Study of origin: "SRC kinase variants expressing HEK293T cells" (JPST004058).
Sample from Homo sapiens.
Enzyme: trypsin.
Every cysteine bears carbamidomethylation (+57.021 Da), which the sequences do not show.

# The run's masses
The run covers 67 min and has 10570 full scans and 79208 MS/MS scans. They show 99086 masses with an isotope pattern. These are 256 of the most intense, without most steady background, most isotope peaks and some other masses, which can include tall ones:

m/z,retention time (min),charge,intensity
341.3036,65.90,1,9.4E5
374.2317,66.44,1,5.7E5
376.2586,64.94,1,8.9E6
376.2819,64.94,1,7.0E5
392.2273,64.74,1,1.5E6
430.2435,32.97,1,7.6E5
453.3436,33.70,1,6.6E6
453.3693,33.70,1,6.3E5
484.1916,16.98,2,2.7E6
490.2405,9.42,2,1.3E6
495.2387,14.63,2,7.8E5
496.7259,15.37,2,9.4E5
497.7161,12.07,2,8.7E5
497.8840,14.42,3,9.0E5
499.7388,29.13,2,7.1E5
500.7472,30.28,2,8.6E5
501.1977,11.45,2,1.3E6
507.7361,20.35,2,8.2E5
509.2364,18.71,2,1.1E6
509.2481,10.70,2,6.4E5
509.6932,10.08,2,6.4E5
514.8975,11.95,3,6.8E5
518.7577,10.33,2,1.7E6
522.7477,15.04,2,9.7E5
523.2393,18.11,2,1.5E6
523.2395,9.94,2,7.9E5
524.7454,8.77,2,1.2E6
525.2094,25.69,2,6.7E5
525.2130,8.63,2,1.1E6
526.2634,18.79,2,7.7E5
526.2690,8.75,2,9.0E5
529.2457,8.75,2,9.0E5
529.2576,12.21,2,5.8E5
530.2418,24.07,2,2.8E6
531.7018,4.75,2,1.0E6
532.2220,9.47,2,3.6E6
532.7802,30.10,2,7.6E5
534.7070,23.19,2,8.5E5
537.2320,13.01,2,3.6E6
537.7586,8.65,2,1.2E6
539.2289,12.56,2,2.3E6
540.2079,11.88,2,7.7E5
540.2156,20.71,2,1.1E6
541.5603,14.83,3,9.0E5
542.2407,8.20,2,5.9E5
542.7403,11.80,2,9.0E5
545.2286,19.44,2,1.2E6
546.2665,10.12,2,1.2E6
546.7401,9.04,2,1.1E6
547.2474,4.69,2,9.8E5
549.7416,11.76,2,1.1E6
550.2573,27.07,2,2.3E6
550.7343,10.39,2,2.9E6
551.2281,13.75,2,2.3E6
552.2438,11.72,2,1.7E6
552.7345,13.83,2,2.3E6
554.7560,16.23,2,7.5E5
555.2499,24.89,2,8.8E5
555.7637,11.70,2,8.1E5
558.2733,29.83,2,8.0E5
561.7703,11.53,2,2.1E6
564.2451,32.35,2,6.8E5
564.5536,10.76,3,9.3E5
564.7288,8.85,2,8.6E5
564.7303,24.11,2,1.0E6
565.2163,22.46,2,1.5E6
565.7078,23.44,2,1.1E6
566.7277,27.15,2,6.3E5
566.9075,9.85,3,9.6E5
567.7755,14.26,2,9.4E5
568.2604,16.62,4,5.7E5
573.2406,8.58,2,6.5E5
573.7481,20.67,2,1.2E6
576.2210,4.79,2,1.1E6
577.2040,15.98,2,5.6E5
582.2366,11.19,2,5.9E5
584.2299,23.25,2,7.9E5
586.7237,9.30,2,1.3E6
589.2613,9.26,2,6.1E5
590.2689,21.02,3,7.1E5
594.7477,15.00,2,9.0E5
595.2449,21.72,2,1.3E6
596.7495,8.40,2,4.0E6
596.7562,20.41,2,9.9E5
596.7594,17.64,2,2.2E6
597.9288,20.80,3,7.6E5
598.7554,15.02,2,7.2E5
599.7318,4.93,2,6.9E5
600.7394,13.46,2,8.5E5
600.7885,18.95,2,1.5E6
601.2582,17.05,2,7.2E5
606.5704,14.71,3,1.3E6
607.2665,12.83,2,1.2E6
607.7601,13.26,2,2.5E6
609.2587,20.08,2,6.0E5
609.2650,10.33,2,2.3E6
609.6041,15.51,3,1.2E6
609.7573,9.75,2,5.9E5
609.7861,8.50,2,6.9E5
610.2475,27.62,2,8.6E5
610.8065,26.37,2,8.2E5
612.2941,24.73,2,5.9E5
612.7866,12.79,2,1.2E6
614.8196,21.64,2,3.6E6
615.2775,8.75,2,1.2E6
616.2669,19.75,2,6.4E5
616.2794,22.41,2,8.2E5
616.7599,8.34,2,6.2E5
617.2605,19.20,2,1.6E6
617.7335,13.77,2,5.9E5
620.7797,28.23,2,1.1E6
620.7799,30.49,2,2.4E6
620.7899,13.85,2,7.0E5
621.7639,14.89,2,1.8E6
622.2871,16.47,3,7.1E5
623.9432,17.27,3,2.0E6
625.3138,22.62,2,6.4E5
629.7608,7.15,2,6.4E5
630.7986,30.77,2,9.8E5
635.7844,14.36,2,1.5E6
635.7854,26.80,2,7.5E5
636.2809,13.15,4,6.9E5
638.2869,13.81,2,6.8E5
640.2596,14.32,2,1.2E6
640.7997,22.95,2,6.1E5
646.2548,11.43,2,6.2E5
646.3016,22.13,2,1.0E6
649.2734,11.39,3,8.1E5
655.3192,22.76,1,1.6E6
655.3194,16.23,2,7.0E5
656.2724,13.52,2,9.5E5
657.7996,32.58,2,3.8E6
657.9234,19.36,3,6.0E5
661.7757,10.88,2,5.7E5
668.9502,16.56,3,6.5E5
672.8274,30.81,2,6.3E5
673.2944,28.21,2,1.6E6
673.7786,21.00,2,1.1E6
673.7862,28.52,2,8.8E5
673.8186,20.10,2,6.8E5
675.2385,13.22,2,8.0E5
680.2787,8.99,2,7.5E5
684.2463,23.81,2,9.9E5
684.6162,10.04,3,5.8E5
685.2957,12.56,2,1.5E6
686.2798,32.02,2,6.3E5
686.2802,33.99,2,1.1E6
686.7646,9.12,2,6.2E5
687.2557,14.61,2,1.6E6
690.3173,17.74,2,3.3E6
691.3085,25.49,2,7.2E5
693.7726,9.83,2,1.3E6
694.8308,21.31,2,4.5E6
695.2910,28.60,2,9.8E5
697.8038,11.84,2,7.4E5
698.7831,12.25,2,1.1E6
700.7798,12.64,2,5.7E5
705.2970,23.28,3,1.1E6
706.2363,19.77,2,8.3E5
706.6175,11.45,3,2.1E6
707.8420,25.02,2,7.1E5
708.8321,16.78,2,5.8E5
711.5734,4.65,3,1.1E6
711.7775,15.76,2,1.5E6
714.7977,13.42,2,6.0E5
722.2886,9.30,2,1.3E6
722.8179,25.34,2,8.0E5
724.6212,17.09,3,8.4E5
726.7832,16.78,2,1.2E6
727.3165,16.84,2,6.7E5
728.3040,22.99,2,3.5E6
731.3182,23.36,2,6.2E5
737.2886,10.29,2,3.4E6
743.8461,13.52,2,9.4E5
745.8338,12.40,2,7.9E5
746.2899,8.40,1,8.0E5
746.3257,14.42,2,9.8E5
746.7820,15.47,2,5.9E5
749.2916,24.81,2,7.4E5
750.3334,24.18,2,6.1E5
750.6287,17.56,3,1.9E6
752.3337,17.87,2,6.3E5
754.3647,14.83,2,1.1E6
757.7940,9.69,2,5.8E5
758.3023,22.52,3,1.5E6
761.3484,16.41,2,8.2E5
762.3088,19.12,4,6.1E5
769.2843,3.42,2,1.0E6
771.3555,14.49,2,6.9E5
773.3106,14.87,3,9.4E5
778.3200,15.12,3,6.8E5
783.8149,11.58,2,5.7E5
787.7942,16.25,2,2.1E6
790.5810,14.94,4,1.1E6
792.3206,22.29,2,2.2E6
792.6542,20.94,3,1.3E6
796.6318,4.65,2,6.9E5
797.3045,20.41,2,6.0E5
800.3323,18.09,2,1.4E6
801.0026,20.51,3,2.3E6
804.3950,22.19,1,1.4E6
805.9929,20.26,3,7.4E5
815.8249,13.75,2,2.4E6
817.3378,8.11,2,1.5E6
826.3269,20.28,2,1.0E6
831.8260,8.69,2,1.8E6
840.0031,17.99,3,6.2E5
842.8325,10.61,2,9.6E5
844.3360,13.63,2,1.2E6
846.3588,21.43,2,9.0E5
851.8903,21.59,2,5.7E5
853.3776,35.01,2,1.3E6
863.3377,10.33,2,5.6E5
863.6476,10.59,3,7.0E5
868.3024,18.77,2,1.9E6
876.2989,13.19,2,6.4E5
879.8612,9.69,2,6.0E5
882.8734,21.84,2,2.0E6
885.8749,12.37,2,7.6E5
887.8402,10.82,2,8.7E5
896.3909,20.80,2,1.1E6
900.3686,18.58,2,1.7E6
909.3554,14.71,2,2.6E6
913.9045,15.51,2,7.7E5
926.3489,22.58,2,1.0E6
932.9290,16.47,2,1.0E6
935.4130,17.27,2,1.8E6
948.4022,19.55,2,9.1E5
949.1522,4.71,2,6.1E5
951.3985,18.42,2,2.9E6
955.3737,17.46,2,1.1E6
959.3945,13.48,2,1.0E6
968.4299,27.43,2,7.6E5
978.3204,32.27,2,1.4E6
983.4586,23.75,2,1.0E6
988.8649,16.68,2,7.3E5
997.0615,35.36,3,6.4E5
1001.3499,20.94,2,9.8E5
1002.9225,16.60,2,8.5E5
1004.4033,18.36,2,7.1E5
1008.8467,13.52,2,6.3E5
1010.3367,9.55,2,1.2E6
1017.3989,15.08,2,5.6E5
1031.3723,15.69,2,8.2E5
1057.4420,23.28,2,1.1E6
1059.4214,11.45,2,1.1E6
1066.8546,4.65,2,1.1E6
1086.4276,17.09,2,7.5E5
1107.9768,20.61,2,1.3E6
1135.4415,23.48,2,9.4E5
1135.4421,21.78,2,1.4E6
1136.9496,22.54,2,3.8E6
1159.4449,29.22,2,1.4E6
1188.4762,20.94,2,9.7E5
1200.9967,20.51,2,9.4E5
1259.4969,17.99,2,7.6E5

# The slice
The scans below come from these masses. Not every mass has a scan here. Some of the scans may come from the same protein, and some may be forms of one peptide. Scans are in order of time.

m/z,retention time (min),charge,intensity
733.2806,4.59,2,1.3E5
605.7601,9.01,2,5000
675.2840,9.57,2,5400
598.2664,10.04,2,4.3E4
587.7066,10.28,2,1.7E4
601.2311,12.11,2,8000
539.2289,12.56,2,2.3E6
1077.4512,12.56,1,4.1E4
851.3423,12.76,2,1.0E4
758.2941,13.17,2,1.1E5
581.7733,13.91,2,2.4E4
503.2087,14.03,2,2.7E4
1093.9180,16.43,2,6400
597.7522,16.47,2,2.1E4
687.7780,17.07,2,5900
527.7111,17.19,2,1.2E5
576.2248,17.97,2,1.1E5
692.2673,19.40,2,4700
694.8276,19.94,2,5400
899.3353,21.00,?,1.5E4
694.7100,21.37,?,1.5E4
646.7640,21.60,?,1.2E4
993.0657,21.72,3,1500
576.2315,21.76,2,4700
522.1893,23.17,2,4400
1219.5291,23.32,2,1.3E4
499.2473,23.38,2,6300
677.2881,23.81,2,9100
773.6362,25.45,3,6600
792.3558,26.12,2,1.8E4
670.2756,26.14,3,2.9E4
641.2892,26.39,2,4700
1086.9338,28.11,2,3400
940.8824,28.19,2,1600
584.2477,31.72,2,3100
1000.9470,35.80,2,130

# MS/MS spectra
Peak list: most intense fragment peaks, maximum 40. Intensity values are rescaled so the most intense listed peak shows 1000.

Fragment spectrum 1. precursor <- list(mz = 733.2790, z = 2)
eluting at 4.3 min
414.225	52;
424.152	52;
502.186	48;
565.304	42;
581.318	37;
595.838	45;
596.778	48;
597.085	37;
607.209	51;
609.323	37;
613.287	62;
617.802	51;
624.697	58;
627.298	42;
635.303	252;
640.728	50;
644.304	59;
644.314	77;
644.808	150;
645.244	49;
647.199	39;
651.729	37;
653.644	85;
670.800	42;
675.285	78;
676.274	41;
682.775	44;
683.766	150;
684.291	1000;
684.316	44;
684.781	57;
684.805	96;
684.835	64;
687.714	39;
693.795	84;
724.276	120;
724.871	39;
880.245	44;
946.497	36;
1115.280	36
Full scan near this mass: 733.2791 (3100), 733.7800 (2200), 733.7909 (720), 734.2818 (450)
Fragment assignments: [(581.32, "y5"), (647.20, "b4"), (684.29, "precursor-H3PO4²⁺"), (724.28, "precursor-H2O²⁺")]
Suggested sequence: S[Phospho]RS[Phospho]RAS[Phospho]PATHR, tentative, 40%
From: Serine/arginine repetitive matrix protein 2 (SRRM2, Q9UQ35), if the peptide is right

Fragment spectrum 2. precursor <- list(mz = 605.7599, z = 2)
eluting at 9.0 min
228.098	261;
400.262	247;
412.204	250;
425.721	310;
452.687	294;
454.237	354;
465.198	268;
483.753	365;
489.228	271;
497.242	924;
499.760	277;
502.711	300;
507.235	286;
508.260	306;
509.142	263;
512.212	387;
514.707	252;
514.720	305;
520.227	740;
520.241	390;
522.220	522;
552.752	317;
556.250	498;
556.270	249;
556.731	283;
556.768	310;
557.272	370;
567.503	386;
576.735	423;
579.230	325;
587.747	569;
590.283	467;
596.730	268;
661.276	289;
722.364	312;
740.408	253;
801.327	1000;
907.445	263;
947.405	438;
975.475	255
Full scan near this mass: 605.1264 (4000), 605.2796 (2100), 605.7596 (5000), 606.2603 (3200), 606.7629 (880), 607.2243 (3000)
Fragment assignments: [(590.28, "y6"), (520.23, "y10²⁺"), (454.24, "b6"), (947.41, "b10"), (502.71, "b11²⁺"), (801.33, "b9-H2O"), (465.20, "b10-H2O²⁺"), (497.24, "b12-H3PO4²⁺"), (556.77, "precursor-H3PO4²⁺"), (557.27, "precursor-H3PO4²⁺ iso1")]
Suggested sequence: GGGPGKS[Phospho]PTQGST, confident, 98%
From: Mitotic-spindle organizing protein 2A (MZT2A, Q6P582)

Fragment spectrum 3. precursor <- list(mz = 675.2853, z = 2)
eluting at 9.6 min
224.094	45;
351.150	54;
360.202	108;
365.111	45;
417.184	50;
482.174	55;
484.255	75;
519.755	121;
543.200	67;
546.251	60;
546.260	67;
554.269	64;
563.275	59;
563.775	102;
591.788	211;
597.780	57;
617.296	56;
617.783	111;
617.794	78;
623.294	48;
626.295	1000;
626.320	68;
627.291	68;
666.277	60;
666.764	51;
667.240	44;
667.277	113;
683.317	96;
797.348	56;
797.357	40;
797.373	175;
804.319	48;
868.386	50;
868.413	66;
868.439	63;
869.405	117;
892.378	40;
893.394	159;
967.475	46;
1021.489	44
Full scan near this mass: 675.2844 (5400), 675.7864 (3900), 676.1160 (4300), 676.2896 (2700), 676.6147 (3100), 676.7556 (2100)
Fragment assignments: [(360.20, "y3"), (546.26, "y5"), (683.32, "y6"), (797.37, "y7"), (868.41, "y8"), (967.48, "y9"), (519.76, "y10²⁺"), (563.28, "y11²⁺"), (591.79, "y12²⁺"), (482.17, "b5"), (667.24, "b7"), (804.32, "b8"), (1021.49, "y10-NH3"), (554.27, "y11-H2O²⁺"), (892.38, "b10-H3PO4"), (626.30, "precursor-H3PO4²⁺"), (666.28, "precursor-H2O²⁺"), (666.76, "precursor-NH3²⁺")]
Suggested sequence: S[Phospho]GSAVANHADQGR, fairly confident, 95%
From: E3 ubiquitin-protein ligase LNX (LNX1, Q8TBB1)

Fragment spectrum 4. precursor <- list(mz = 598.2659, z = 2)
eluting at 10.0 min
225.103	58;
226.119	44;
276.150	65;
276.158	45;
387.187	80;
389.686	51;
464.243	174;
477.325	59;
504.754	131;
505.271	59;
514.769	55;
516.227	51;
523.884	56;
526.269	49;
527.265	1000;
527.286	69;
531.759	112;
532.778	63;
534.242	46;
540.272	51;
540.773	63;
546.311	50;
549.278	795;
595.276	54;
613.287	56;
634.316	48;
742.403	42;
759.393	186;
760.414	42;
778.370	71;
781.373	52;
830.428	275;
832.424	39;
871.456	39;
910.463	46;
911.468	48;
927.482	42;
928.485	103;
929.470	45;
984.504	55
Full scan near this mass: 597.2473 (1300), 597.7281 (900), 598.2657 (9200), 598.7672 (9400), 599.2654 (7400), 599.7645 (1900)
Fragment assignments: [(276.16, "y2"), (534.24, "y4"), (759.39, "y6"), (830.43, "y7"), (927.48, "y8"), (464.24, "y8²⁺"), (514.77, "y9²⁺"), (387.19, "y3-H2O"), (516.23, "y4-H2O"), (910.46, "y8-NH3"), (549.28, "precursor-H3PO4²⁺"), (613.29, "int. PKEEE"), (911.47, "y8-NH3 iso1")]
Suggested sequence: S[Phospho]TPAPKEEEK, fairly confident, 90%; else ST[Phospho]PAPKEEEK, doubtful, 5%
Localization is not certain.
From: E3 ubiquitin-protein ligase UBR5 (UBR5, O95071)

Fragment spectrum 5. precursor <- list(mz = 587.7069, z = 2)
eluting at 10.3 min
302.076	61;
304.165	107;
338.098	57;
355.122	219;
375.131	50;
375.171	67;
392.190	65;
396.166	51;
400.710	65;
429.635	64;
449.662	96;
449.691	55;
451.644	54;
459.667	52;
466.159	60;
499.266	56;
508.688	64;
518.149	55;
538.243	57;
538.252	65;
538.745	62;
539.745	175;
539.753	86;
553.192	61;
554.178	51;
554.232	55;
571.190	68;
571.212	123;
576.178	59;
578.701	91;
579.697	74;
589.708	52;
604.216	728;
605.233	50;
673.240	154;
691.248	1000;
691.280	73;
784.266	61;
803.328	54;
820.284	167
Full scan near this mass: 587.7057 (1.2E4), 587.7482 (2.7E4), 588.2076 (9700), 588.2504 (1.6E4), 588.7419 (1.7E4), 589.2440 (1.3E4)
Fragment assignments: [(304.17, "y2"), (604.22, "y4"), (691.25, "y5"), (820.28, "y6"), (355.12, "b3"), (571.19, "b5"), (673.24, "y5-H2O"), (338.10, "b3-NH3"), (466.16, "b4-H2O"), (553.19, "b5-H2O"), (554.18, "b5-NH3"), (578.70, "precursor-H2O²⁺")]
Suggested sequence: [Gln->pyro-Glu]-QENESGY[Phospho]ER, confident, 99%
From: Heterogeneous nuclear ribonucleoprotein U-like protein 1 (HNRNPUL1, Q9BUJ2)

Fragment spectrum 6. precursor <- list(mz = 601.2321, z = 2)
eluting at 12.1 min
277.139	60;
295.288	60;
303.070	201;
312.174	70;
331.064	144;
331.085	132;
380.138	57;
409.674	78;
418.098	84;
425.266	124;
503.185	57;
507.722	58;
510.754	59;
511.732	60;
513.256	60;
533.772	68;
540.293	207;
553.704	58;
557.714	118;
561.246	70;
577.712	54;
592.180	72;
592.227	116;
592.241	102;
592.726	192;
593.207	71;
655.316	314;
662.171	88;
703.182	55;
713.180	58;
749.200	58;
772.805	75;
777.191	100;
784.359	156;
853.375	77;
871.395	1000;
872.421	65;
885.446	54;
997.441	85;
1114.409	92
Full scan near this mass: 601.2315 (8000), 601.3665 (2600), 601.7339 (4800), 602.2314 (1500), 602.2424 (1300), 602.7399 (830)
Fragment assignments: [(312.17, "y2"), (425.27, "y3"), (540.29, "y4"), (655.32, "y5"), (784.36, "y6"), (871.40, "y7"), (1114.41, "y8"), (557.71, "y8²⁺"), (331.06, "b2"), (418.10, "b3"), (662.17, "b5"), (777.19, "b6"), (853.38, "y7-H2O"), (303.07, "a2"), (749.20, "a6"), (592.23, "precursor-H2O²⁺"), (592.73, "precursor-NH3²⁺")]
Suggested sequence: SY[Phospho]SEDDIHR, confident, 99%
From: YTH domain-containing family protein 2 (YTHDF2, Q9Y5A9) (or a close relative)

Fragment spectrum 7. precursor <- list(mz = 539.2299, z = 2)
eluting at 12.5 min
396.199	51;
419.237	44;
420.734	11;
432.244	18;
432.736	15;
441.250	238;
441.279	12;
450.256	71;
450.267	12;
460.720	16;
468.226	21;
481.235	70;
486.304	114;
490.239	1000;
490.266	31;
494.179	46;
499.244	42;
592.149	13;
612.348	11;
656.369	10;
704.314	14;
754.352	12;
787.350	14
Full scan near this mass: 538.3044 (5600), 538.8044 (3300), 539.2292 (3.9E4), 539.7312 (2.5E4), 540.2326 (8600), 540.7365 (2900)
Fragment assignments: [(486.30, "y4"), (754.35, "y6"), (592.15, "b4"), (656.37, "y6-H3PO4"), (494.18, "b4-H3PO4"), (704.31, "b6-H3PO4"), (490.24, "precursor-H3PO4²⁺")]
Suggested sequence: S[Phospho]RTS[Phospho]PITR, fairly confident, 85%
From: Serine/arginine repetitive matrix protein 2 (SRRM2, Q9UQ35)

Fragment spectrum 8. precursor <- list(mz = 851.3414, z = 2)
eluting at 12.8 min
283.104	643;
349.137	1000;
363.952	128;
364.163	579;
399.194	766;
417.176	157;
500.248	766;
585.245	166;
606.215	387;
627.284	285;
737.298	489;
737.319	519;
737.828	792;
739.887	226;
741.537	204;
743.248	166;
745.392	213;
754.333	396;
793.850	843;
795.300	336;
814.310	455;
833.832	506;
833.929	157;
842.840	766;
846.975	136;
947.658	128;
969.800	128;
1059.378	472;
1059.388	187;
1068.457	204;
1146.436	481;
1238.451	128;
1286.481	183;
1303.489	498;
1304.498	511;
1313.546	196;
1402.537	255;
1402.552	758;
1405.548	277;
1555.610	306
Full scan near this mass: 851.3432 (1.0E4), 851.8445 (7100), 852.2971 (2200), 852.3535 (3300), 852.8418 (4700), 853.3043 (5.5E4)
Fragment assignments: [(606.22, "y4"), (814.31, "y6"), (1303.49, "y11"), (1402.55, "y12"), (737.30, "y13²⁺"), (399.19, "b4"), (500.25, "b5"), (1286.48, "y11-NH3"), (283.10, "b3-NH3"), (627.28, "b7-NH3"), (842.84, "precursor-NH3²⁺"), (1304.50, "y11 iso1")]
Suggested sequence: NNAVTGSEDAHTDY[Phospho]K, fairly confident, 90%
From: UDP-N-acetylglucosamine transferase subunit ALG13 (ALG13, Q9NP73)

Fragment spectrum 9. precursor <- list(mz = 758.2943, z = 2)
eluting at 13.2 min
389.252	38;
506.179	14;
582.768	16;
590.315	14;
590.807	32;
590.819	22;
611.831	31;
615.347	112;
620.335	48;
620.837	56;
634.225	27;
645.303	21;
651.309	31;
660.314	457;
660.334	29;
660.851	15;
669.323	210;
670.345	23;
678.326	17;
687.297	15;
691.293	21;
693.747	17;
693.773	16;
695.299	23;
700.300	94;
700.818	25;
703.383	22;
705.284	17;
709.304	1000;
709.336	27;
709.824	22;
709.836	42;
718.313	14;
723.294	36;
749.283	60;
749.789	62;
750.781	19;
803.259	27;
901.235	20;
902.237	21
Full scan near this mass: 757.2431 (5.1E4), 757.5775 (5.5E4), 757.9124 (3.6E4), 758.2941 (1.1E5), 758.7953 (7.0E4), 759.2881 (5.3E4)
Fragment assignments: nothing assigned
Suggested sequence: no reliable match

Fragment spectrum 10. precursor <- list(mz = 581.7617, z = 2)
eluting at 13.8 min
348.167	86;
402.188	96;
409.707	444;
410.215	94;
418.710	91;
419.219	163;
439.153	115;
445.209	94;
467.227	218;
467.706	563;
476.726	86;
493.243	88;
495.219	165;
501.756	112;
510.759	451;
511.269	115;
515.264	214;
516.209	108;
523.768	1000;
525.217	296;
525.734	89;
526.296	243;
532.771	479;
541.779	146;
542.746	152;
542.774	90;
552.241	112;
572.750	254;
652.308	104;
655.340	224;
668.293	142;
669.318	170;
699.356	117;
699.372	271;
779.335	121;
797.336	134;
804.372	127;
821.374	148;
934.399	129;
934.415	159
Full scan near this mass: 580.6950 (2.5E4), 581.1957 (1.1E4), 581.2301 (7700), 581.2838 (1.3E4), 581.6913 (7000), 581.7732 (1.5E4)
Fragment assignments: [(668.29, "y6"), (797.34, "y7"), (934.40, "y8"), (467.71, "y8²⁺"), (525.22, "y9²⁺"), (495.22, "b4"), (552.24, "b5"), (699.37, "y7-H3PO4"), (779.34, "y7-H2O"), (418.71, "y8-H3PO4²⁺"), (516.21, "y9-H2O²⁺"), (348.17, "b3-H2O"), (821.37, "b8-H3PO4"), (532.77, "precursor-H3PO4²⁺"), (572.75, "precursor-H2O²⁺"), (439.15, "int. DHEG")]
Suggested sequence: LDHEGVTS[Phospho]PK, leaning, 80%; else LDHEGVT[Phospho]SPK, doubtful, 20%
Localization is not certain.
From: BAH and coiled-coil domain-containing protein 1 (BAHCC1, Q9P281) (or a close relative)

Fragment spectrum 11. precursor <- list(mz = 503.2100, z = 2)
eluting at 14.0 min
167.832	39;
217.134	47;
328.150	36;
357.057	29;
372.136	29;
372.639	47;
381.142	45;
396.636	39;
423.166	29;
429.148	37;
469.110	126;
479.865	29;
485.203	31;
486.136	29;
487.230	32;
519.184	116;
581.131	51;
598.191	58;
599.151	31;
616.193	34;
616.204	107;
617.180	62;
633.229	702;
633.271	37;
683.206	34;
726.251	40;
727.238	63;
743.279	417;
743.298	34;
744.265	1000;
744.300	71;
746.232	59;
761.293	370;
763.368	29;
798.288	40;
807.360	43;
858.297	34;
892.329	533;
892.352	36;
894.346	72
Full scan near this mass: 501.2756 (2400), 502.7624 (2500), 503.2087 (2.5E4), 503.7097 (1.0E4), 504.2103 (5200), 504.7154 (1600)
Fragment assignments: [(519.18, "y3"), (633.23, "y4"), (761.29, "y5"), (381.14, "y5²⁺"), (892.33, "y6"), (487.23, "b4"), (616.20, "y4-NH3"), (743.28, "y5-H2O"), (744.27, "y5-NH3"), (372.14, "y5-H2O²⁺"), (372.64, "y5-NH3²⁺"), (217.13, "a2"), (486.14, "int. QNY[Phospho]"), (617.18, "int. MQNY[Phospho]")]
Suggested sequence: LMQNY[Phospho]EK, confident, 98%
From: Probable ATP-dependent RNA helicase DDX10 (DDX10, Q13206)

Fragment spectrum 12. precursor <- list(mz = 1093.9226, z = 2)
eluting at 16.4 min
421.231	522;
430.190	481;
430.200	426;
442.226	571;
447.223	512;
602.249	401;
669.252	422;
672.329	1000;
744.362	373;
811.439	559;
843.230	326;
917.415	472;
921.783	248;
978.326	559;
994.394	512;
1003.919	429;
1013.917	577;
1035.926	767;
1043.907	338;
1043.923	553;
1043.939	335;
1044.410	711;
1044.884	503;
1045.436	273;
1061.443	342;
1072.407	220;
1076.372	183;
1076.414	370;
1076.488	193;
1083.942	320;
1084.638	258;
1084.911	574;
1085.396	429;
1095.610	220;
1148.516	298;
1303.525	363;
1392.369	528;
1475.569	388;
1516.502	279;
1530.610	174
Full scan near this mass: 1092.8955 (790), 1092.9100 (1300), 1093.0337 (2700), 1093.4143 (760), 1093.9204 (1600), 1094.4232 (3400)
Fragment assignments: [(447.22, "y4"), (672.33, "y7"), (430.19, "b4"), (602.25, "b6"), (1084.91, "precursor-H2O²⁺"), (1085.40, "precursor-NH3²⁺")]
Suggested sequence: NSVEGDSTS[Phospho]DAEGDAGPAGQDK, doubtful, 35%; else NSVEGDS[Phospho]TSDAEGDAGPAGQDK, doubtful, 10%; else NSVEGDST[Phospho]SDAEGDAGPAGQDK, doubtful, 10%
Localization is not certain.
From: Isoform 2 of TRAF3-interacting protein 1 (TRAF3IP1, Q8TDR0-2), if the peptide is right

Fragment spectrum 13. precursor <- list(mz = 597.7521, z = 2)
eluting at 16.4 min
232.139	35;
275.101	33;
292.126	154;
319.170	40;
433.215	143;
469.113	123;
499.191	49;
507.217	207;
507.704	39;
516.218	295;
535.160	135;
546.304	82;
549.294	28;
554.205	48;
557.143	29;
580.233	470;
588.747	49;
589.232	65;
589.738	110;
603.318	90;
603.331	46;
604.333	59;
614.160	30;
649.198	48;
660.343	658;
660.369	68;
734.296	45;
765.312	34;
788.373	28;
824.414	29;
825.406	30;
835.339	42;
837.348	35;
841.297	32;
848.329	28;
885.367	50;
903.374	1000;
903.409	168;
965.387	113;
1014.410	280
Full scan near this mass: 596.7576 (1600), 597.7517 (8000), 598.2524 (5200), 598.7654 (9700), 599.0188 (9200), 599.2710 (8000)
Fragment assignments: [(232.14, "y2"), (319.17, "y3"), (433.22, "y4"), (546.30, "y5"), (603.32, "y6"), (660.34, "y7"), (903.37, "y8"), (516.22, "y9²⁺"), (292.13, "b2"), (535.16, "b3"), (649.20, "b5"), (885.37, "y8-H2O"), (1014.41, "y9-NH3"), (507.22, "y9-H2O²⁺"), (507.70, "y9-NH3²⁺"), (275.10, "b2-NH3"), (588.75, "precursor-H2O²⁺"), (589.23, "precursor-NH3²⁺")]
Suggested sequence: YQY[Phospho]GGLNSGR, confident, 99%
From: Serine/threonine-protein phosphatase PP1-beta catalytic subunit (PPP1CB, P62140)

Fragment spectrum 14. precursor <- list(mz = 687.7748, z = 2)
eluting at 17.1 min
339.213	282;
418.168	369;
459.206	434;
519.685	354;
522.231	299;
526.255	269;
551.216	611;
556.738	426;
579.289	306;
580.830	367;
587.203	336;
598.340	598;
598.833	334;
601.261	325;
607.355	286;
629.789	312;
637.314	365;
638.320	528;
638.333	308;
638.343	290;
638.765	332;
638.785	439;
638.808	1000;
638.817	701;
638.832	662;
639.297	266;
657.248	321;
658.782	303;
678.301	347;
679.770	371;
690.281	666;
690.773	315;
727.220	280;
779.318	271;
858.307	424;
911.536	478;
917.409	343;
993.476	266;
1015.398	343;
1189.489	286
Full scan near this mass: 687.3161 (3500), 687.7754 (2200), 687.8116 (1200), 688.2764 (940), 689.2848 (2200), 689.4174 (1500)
Fragment assignments: [(858.31, "y10"), (551.22, "y13²⁺"), (418.17, "b4"), (638.79, "precursor-H3PO4²⁺")]
Suggested sequence: WSSGVGGS[Phospho]GGGSSGR, doubtful, 25%; else WSSGVGGSGGGSS[Phospho]GR, doubtful, 15%; else WSSGVGGSGGGS[Phospho]SGR, doubtful, 15%
Localization is not certain.
From: E3 ubiquitin-protein ligase UBR5 (UBR5, O95071), if the peptide is right

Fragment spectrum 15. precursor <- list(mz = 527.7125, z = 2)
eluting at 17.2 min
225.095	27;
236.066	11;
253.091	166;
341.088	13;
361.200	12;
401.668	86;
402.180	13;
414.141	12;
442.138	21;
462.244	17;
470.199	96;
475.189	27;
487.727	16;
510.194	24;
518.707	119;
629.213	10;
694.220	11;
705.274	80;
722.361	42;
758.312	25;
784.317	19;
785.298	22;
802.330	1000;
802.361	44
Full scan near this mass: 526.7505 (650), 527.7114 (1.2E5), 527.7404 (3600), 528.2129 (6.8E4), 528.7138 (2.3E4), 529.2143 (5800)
Fragment assignments: [(361.20, "y2"), (462.24, "y3"), (705.27, "y4"), (802.33, "y5"), (401.67, "y5²⁺"), (470.20, "y6²⁺"), (253.09, "b2"), (694.22, "b5"), (784.32, "y5-H2O"), (785.30, "y5-NH3"), (225.10, "a2"), (518.71, "precursor-H2O²⁺"), (341.09, "int. PY[Phospho]"), (442.14, "int. PY[Phospho]T")]
Suggested sequence: DHPY[Phospho]TWR, confident, 99%
From: Protein phosphatase methylesterase 1 (PPME1, Q9Y570)

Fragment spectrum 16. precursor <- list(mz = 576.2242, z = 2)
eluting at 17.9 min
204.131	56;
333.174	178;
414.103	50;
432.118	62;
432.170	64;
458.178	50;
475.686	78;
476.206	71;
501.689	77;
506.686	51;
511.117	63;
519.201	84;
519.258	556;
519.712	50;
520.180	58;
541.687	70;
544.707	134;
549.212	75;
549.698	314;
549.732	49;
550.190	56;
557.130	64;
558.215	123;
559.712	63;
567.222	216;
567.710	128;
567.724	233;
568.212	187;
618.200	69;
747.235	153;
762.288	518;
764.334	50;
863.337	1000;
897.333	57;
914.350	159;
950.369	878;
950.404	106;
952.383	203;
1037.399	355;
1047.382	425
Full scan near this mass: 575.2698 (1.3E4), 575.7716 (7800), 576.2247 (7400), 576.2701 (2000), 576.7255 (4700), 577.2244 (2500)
Fragment assignments: [(204.13, "y2"), (333.17, "y3"), (519.26, "y4"), (762.29, "y5"), (863.34, "y6"), (432.17, "y6²⁺"), (950.37, "y7"), (475.69, "y7²⁺"), (1037.40, "y8"), (519.20, "y8²⁺"), (567.22, "precursor-H2O²⁺"), (567.71, "precursor-NH3²⁺"), (414.10, "int. STY[Phospho]-H2O"), (432.12, "int. STY[Phospho]"), (618.20, "int. STY[Phospho]W"), (567.72, "precursor-H2O²⁺ iso1")]
Suggested sequence: NSSTY[Phospho]WEGK, confident, 99%
From: Threonine--tRNA ligase 1, cytoplasmic (TARS1, P26639)

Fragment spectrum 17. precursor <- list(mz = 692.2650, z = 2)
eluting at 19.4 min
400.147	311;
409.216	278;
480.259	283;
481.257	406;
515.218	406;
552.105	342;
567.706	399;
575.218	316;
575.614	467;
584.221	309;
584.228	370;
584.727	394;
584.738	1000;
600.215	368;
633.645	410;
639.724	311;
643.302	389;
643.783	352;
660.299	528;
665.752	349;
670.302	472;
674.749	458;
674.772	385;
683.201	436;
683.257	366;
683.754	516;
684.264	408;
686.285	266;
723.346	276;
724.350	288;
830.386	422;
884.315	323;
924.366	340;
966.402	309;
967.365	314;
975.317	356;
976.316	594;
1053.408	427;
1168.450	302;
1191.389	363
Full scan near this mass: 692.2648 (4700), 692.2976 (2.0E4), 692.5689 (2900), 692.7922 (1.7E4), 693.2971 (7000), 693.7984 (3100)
Fragment assignments: [(409.22, "y3"), (480.26, "y4"), (723.35, "y6"), (1053.41, "y8"), (584.23, "y9²⁺"), (975.32, "b8"), (575.22, "y9-H2O²⁺"), (400.15, "b4-H2O"), (683.26, "precursor-H2O²⁺"), (683.75, "precursor-NH3²⁺"), (584.73, "y9²⁺ iso1")]
Suggested sequence: SENSY[Phospho]QDAFSR, fairly confident, 90%; else SENS[Phospho]YQDAFSR, doubtful, 10%
Localization is not certain.
From: Histone-lysine N-methyltransferase SETD1A (SETD1A, O15047)

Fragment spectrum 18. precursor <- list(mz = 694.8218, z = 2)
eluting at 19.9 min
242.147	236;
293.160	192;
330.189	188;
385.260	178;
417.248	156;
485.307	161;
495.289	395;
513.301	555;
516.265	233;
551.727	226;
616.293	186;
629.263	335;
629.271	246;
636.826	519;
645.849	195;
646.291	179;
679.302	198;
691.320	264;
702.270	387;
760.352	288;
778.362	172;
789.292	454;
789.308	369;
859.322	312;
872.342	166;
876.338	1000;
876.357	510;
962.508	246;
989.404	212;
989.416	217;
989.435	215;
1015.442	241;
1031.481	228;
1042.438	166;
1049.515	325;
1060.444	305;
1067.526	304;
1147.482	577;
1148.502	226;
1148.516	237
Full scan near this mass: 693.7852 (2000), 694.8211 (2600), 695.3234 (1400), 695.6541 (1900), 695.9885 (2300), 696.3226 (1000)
Fragment assignments: [(702.27, "y6"), (789.31, "y7"), (876.34, "y8"), (989.42, "y9"), (1060.44, "y10"), (1147.48, "y11"), (242.15, "b2"), (513.30, "b5"), (1042.44, "b10"), (691.32, "y7-H3PO4"), (778.36, "y8-H3PO4"), (859.32, "y8-NH3"), (1049.52, "y11-H3PO4"), (629.27, "y12-H2O²⁺"), (495.29, "b5-H2O"), (485.31, "a5")]
Suggested sequence: LQSALSSSTS[Phospho]AEK, leaning, 70%; else LQSALSSS[Phospho]TSAEK, doubtful, 15%; else LQSALSSST[Phospho]SAEK, doubtful, 10%
Localization is not certain.
From: Etoposide-induced protein 2.4 homolog (EI24, O14681)

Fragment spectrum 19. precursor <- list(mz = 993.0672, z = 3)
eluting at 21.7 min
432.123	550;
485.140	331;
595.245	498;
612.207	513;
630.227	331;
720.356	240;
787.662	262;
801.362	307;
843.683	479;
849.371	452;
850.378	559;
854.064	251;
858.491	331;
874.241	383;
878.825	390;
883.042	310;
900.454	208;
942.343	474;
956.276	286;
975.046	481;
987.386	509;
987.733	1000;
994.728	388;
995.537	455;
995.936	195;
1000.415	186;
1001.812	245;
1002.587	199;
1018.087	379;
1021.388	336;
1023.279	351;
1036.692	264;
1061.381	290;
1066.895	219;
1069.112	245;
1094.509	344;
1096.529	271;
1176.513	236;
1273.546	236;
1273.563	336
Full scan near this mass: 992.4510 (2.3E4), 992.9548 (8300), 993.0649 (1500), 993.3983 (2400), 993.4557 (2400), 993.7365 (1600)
Fragment assignments: [(720.36, "y6"), (1094.51, "y10"), (1273.55, "y23²⁺"), (849.37, "y23³⁺"), (432.12, "b3"), (630.23, "b5"), (942.34, "b16²⁺"), (1021.39, "b18²⁺"), (612.21, "b5-H2O"), (956.28, "b7-H2O"), (987.39, "precursor-NH3³⁺")]
Suggested sequence: Y[Phospho]STPTY[Phospho]TGGQSESHVQSASEDTVTER, tentative, 50%
From: tRNA (guanine(27)-N(2))-dimethyltransferase (TRMT1L, Q7Z2T5), if the peptide is right

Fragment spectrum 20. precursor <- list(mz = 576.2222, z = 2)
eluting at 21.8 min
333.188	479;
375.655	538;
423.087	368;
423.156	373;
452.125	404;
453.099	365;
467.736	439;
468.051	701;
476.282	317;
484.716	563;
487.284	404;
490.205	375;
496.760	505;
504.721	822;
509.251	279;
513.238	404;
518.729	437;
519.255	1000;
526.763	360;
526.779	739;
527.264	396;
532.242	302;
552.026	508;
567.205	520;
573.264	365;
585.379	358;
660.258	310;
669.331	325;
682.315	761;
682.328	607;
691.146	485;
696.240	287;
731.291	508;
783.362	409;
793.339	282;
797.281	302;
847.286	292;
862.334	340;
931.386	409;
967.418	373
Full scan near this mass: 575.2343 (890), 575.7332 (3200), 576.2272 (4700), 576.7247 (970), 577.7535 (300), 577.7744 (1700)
Fragment assignments: [(519.26, "y4"), (682.32, "y5"), (783.36, "y6"), (452.13, "b4-H2O"), (453.10, "b4-NH3")]
Suggested sequence: NS[Phospho]STYWEGK, leaning, 75%; else NSS[Phospho]TYWEGK, doubtful, 15%
Localization is not certain.
From: Threonine--tRNA ligase 1, cytoplasmic (TARS1, P26639)

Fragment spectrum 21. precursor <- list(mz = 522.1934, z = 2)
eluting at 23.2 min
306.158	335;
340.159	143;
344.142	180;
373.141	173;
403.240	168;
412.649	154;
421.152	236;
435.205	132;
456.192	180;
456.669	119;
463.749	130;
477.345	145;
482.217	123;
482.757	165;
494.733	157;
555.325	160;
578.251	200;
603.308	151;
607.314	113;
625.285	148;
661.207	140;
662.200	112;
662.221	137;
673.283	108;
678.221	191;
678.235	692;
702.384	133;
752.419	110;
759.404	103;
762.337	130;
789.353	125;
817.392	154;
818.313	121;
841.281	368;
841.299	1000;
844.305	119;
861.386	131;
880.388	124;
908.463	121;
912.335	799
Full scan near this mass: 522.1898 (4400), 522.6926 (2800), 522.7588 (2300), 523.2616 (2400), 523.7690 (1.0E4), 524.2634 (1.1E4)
Fragment assignments: [(306.16, "y2"), (435.21, "y3"), (678.24, "y4"), (841.30, "y5"), (421.15, "y5²⁺"), (912.34, "y6"), (456.67, "y6²⁺"), (661.21, "y4-NH3")]
Suggested sequence: MAYY[Phospho]EMR, confident, 99%
From: N-acylneuraminate cytidylyltransferase (CMAS, Q8NFW8)

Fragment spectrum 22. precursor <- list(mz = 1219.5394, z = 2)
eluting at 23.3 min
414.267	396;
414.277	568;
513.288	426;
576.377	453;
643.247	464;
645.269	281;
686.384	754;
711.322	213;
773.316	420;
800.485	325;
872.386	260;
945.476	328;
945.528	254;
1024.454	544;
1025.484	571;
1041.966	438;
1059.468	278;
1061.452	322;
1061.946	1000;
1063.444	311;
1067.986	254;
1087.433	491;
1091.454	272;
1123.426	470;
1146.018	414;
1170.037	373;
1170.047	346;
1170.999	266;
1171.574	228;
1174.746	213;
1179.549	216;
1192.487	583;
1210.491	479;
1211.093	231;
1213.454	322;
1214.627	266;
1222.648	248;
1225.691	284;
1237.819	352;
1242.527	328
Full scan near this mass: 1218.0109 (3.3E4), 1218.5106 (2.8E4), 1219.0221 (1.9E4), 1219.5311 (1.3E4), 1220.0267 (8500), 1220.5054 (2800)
Fragment assignments: [(414.27, "y4"), (686.38, "y7"), (945.48, "y10"), (1024.45, "y21²⁺"), (1067.99, "y22²⁺"), (645.27, "b7"), (773.32, "b8"), (872.39, "b9"), (1059.47, "y22-NH3²⁺"), (1170.05, "precursor-H3PO4²⁺")]
Suggested sequence: ACASPSAQVEGS[Phospho]PVAGSDGSQPAVK isolated at M+1, tentative, 50%; else ACASPSAQVEGSPVAGS[Phospho]DGSQPAVK isolated at M+1, doubtful, 30%
Localization is not certain.
From: Leucine-rich repeat and WD repeat-containing protein 1 (LRWD1, Q9UFC0), if the peptide is right

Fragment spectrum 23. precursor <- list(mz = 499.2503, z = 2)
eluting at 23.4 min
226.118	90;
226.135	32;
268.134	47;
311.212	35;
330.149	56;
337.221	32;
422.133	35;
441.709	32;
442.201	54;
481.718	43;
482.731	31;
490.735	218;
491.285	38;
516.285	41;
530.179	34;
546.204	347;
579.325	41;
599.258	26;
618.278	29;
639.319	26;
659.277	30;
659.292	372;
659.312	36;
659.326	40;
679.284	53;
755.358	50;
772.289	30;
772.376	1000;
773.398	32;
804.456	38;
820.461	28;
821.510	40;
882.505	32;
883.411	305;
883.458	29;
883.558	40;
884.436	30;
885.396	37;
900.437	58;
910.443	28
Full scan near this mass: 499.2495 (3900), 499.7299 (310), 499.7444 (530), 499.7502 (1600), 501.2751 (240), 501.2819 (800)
Fragment assignments: [(546.20, "y4"), (659.29, "y5"), (330.15, "y5²⁺"), (772.38, "y6"), (900.44, "y7"), (226.12, "b2"), (755.36, "y6-NH3"), (883.41, "y7-NH3"), (442.20, "y7-NH3²⁺"), (311.21, "a3"), (490.74, "precursor-NH3²⁺")]
Suggested sequence: PQIIY[Phospho]GAR, tentative, 60%

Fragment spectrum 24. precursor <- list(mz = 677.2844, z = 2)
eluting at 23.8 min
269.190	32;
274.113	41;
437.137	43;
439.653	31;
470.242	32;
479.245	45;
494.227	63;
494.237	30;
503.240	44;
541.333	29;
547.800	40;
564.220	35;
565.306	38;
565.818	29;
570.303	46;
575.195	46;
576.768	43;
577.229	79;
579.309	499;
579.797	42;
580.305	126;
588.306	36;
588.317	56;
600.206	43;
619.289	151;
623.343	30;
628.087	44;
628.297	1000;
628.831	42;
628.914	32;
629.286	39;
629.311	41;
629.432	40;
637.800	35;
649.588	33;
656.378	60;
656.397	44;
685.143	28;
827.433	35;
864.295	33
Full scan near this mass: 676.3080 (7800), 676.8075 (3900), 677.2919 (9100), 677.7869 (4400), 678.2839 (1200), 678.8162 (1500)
Fragment assignments: [(656.38, "y5"), (577.23, "y8²⁺"), (600.21, "b5-H3PO4"), (628.30, "precursor-H3PO4²⁺")]
Suggested sequence: SLSY[Phospho]S[Phospho]PVERR, tentative, 45%; else SLS[Phospho]Y[Phospho]SPVERR, doubtful, 5%
Localization is not certain.
From: Serine/arginine repetitive matrix protein 2 (SRRM2, Q9UQ35), if the peptide is right

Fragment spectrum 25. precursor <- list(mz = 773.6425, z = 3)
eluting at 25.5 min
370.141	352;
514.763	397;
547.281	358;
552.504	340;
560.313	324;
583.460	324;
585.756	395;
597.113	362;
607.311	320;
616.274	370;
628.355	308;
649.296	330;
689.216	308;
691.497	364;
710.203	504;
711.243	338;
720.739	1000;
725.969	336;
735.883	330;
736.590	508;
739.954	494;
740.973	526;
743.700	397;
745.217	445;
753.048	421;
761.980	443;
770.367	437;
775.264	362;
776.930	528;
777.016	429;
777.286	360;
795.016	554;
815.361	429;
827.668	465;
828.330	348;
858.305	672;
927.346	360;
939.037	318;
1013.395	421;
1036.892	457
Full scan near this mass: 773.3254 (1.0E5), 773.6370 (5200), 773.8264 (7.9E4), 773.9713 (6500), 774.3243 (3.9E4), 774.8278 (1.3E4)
Fragment assignments: [(740.97, "precursor-H3PO4³⁺")]
Suggested sequence: YGGDSDHPSDGETS[Phospho]VQPMMTK, tentative, 40%; else YGGDSDHPSDGETSVQPMMT[Phospho]K, doubtful, 5%
Localization is not certain.
From: Microprocessor complex subunit DGCR8 (DGCR8, Q8WYQ5), if the peptide is right

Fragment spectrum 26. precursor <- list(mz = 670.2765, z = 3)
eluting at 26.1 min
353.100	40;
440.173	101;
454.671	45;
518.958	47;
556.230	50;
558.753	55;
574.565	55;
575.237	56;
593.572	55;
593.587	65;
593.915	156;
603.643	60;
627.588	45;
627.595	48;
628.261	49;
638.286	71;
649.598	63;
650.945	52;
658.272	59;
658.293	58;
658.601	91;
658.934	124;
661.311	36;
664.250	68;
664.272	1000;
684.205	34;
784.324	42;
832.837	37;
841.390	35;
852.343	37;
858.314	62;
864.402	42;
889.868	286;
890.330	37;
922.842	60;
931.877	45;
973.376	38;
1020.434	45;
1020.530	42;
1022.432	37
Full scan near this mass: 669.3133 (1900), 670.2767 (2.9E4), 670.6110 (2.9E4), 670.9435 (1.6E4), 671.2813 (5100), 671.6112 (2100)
Fragment assignments: [(858.31, "y6"), (832.84, "y12²⁺"), (889.87, "y14²⁺"), (852.34, "y13-H2O²⁺"), (931.88, "y15-NH3²⁺"), (1020.43, "b9-H2O"), (922.84, "b15-H2O²⁺"), (664.27, "precursor-H2O³⁺")]
Suggested sequence: ETGGTY[Phospho]HVILDESHY[Phospho]K, doubtful, 35%; else ETGGTY[Phospho]HVILDES[Phospho]HYK, doubtful, 20%
Localization is not certain.
From: General transcription factor IIH subunit 2-like protein (GTF2H2C, Q6P1K8) (or a close relative), if the peptide is right

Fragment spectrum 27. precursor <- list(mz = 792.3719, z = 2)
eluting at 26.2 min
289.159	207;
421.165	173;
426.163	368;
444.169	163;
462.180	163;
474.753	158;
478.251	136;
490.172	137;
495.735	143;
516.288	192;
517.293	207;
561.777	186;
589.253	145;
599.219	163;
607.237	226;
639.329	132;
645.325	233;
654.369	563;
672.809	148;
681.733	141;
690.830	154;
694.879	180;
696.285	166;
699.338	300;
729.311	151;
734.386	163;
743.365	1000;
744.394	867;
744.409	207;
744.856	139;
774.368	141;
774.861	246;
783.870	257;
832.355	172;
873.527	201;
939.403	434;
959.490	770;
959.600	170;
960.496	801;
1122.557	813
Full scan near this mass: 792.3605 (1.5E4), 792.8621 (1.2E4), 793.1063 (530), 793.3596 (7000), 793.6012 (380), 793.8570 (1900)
Fragment assignments: [(289.16, "y2"), (516.29, "y4"), (645.33, "y5"), (744.39, "y6"), (959.49, "y8"), (1122.56, "y9"), (561.78, "y9²⁺"), (699.34, "y12²⁺"), (462.18, "b5"), (939.40, "b9"), (690.83, "y12-NH3²⁺"), (444.17, "b5-H2O"), (607.24, "b6-H2O"), (960.50, "y8 iso1")]
Suggested sequence: DASSTYSQVENLNR, confident, 99%
From: Leucine-rich repeat and WD repeat-containing protein 1 (LRWD1, Q9UFC0)

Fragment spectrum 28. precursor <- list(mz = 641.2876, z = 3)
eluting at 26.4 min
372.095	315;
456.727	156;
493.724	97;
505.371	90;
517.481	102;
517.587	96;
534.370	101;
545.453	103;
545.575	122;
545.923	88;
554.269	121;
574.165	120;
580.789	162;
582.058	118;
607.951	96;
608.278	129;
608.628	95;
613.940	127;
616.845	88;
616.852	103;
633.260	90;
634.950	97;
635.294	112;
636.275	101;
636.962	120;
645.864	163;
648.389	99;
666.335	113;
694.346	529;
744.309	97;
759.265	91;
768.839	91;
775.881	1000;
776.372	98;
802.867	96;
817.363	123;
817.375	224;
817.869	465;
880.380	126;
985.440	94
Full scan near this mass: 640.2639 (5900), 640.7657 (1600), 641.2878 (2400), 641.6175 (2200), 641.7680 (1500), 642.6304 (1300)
Fragment assignments: [(580.79, "y10²⁺"), (694.35, "y13²⁺"), (775.88, "y14²⁺"), (517.59, "y14³⁺"), (372.10, "b2"), (648.39, "y6-H3PO4"), (616.85, "y12-H3PO4²⁺"), (574.17, "b4-H2O"), (608.63, "precursor-H3PO4³⁺")]
Suggested sequence: Y[Phospho]QYGGLNSGRPVT[Phospho]PPR, fairly confident, 85%
From: Serine/threonine-protein phosphatase PP1-beta catalytic subunit (PPP1CB, P62140)

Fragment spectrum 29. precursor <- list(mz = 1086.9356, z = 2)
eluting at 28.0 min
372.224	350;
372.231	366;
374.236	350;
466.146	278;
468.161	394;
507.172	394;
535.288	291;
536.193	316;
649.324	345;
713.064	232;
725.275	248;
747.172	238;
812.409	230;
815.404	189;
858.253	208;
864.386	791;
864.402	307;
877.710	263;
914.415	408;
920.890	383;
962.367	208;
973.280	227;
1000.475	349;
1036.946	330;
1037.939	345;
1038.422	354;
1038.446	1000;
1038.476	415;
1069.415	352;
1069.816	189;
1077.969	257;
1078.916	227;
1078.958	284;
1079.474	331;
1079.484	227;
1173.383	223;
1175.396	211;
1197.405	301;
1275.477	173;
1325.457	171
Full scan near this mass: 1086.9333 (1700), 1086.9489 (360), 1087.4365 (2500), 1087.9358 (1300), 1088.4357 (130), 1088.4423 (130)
Fragment assignments: [(372.22, "y3"), (535.29, "y4"), (649.32, "y5"), (1000.48, "y8"), (466.15, "b4"), (858.25, "b7"), (973.28, "b8"), (1173.38, "b10"), (914.42, "y16-H3PO4²⁺"), (1037.94, "precursor-H3PO4²⁺")]
Suggested sequence: SCSMS[Phospho]PQDTVTSYNYPQK, fairly confident, 85%; else SCS[Phospho]MSPQDTVTSYNYPQK, doubtful, 5%
Localization is not certain.
From: UDP-N-acetylglucosamine transferase subunit ALG13 (ALG13, Q9NP73)

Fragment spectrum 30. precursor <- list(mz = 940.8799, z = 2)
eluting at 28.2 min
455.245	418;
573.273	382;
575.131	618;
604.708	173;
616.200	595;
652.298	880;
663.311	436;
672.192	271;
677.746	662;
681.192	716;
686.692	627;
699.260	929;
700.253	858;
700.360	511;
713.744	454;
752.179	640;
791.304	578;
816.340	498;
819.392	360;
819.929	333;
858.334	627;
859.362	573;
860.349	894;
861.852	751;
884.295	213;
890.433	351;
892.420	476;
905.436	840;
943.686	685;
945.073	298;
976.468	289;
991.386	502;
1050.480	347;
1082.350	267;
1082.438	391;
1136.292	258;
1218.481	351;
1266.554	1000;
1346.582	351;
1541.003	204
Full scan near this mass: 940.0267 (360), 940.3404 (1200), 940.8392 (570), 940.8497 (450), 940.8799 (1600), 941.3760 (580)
Fragment assignments: [(663.31, "y5"), (819.39, "y7"), (890.43, "y8"), (1050.48, "y9"), (861.85, "y14²⁺"), (616.20, "b5")]
Suggested sequence: SAVDY[Phospho]NTCAGVWSQDK, fairly confident, 85%
From: YTH domain-containing family protein 2 (YTHDF2, Q9Y5A9)

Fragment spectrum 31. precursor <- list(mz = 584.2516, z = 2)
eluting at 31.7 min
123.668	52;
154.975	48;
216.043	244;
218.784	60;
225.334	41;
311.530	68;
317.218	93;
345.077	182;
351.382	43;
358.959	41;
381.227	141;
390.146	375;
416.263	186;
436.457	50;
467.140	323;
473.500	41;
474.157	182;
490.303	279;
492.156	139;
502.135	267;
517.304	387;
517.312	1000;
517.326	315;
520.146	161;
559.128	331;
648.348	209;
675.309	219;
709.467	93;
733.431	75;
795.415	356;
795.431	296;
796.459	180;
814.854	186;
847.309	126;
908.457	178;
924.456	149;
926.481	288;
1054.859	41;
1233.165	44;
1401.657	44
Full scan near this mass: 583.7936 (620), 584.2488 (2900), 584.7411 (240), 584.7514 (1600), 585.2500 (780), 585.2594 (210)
Fragment assignments: [(416.26, "y3"), (517.31, "y4"), (648.35, "y5"), (795.42, "y6"), (924.46, "y7"), (520.15, "b3"), (502.14, "b3-H2O"), (847.31, "b6-H2O"), (216.04, "a1"), (492.16, "a3")]
Suggested sequence: Y[Phospho]EFMTIQR, confident, 99%
From: Coiled-coil domain-containing protein 138 (CCDC138, Q96M89)

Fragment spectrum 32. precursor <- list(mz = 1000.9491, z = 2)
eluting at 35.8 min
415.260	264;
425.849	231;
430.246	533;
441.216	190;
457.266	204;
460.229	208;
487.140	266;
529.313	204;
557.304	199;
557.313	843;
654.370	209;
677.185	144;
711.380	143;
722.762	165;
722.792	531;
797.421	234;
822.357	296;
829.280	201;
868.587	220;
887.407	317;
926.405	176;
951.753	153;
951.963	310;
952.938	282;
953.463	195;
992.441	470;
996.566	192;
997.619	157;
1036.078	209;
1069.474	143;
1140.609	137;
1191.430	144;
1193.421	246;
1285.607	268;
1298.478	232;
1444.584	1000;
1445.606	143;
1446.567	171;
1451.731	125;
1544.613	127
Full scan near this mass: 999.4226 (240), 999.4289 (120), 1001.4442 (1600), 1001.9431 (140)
Fragment assignments: [(1191.43, "y9"), (1444.58, "y12"), (722.79, "y12²⁺"), (557.31, "b5"), (654.37, "b6"), (441.22, "b4-NH3"), (951.96, "precursor-H3PO4²⁺"), (992.44, "precursor-NH3²⁺")]
Suggested sequence: QVMVVPVGPTCDEY[Phospho]AQK, tentative, 55%
From: Threonine--tRNA ligase 1, cytoplasmic (TARS1, P26639), if the peptide is right

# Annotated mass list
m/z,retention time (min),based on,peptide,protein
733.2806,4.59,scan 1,S[Phospho]RS[Phospho]RAS[Phospho]PATHR (only a guess),"SRRM2, if the peptide is right"
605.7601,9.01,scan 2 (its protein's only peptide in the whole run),GGGPGKS[Phospho]PTQGST,MZT2A (rests on one peptide)
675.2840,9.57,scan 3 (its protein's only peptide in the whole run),S[Phospho]GSAVANHADQGR,LNX1 (rests on one peptide)
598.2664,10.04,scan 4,S[Phospho]TPAPKEEEK (site uncertain),UBR5
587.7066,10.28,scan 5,[Gln->pyro-Glu]-QENESGY[Phospho]ER,HNRNPUL1
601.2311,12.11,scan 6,SY[Phospho]SEDDIHR,YTHDF2 (or a close relative)
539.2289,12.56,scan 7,S[Phospho]RTS[Phospho]PITR,SRRM2
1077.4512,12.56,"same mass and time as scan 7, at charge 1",S[Phospho]RTS[Phospho]PITR,SRRM2
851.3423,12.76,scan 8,NNAVTGSEDAHTDY[Phospho]K,ALG13
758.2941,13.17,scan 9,no label,-
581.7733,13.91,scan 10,LDHEGVTS[Phospho]PK (site uncertain),BAHCC1 (or a close relative)
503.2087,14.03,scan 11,LMQNY[Phospho]EK,DDX10
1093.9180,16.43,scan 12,NSVEGDSTS[Phospho]DAEGDAGPAGQDK (only a guess),"TRAF3IP1, if the peptide is right"
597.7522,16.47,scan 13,YQY[Phospho]GGLNSGR,PPP1CB
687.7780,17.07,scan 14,WSSGVGGS[Phospho]GGGSSGR (only a guess),"UBR5, if the peptide is right"
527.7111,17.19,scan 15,DHPY[Phospho]TWR,PPME1
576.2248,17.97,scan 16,NSSTY[Phospho]WEGK,TARS1
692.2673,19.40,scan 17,SENSY[Phospho]QDAFSR (site uncertain),SETD1A
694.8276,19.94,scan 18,LQSALSSSTS[Phospho]AEK (site uncertain),EI24
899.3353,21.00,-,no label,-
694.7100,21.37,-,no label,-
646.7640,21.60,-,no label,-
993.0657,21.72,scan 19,Y[Phospho]STPTY[Phospho]TGGQSESHVQSASEDTVTER (only a guess),"TRMT1L, if the peptide is right"
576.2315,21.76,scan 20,NS[Phospho]STYWEGK (site uncertain),TARS1
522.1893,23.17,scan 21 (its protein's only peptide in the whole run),MAYY[Phospho]EMR,CMAS (rests on one peptide)
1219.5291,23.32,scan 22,ACASPSAQVEGS[Phospho]PVAGSDGSQPAVK isolated at M+1 (only a guess),"LRWD1, if the peptide is right"
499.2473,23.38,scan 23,PQIIY[Phospho]GAR (uncertain),-
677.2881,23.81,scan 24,SLSY[Phospho]S[Phospho]PVERR (only a guess),"SRRM2, if the peptide is right"
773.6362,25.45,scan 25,YGGDSDHPSDGETS[Phospho]VQPMMTK (only a guess),"DGCR8, if the peptide is right"
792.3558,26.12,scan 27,DASSTYSQVENLNR,LRWD1
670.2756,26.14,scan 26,ETGGTY[Phospho]HVILDESHY[Phospho]K (only a guess),"GTF2H2C (or a close relative), if the peptide is right"
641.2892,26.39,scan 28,Y[Phospho]QYGGLNSGRPVT[Phospho]PPR,PPP1CB
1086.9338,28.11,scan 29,SCSMS[Phospho]PQDTVTSYNYPQK (site uncertain),ALG13
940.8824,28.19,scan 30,SAVDY[Phospho]NTCAGVWSQDK,YTHDF2
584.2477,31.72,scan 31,Y[Phospho]EFMTIQR,CCDC138
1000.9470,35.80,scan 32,QVMVVPVGPTCDEY[Phospho]AQK (uncertain),"TARS1, if the peptide is right"

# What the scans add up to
- Scans 6 and 30: 2 peptides of YTH domain-containing family protein 2 (YTHDF2, Q9Y5A9). These scans cover residues 417-425 and 475-490 of its 579 residues. 1 of the peptides could also come from a close relative.
- Scans 8 and 29: 2 peptides of UDP-N-acetylglucosamine transferase subunit ALG13 (ALG13, Q9NP73). These scans cover residues 397-411 and 826-843 of its 1137 residues.
- Scans 13 and 28: 2 peptides of Serine/threonine-protein phosphatase PP1-beta catalytic subunit (PPP1CB, P62140). These scans cover residues 304-319 of its 327 residues.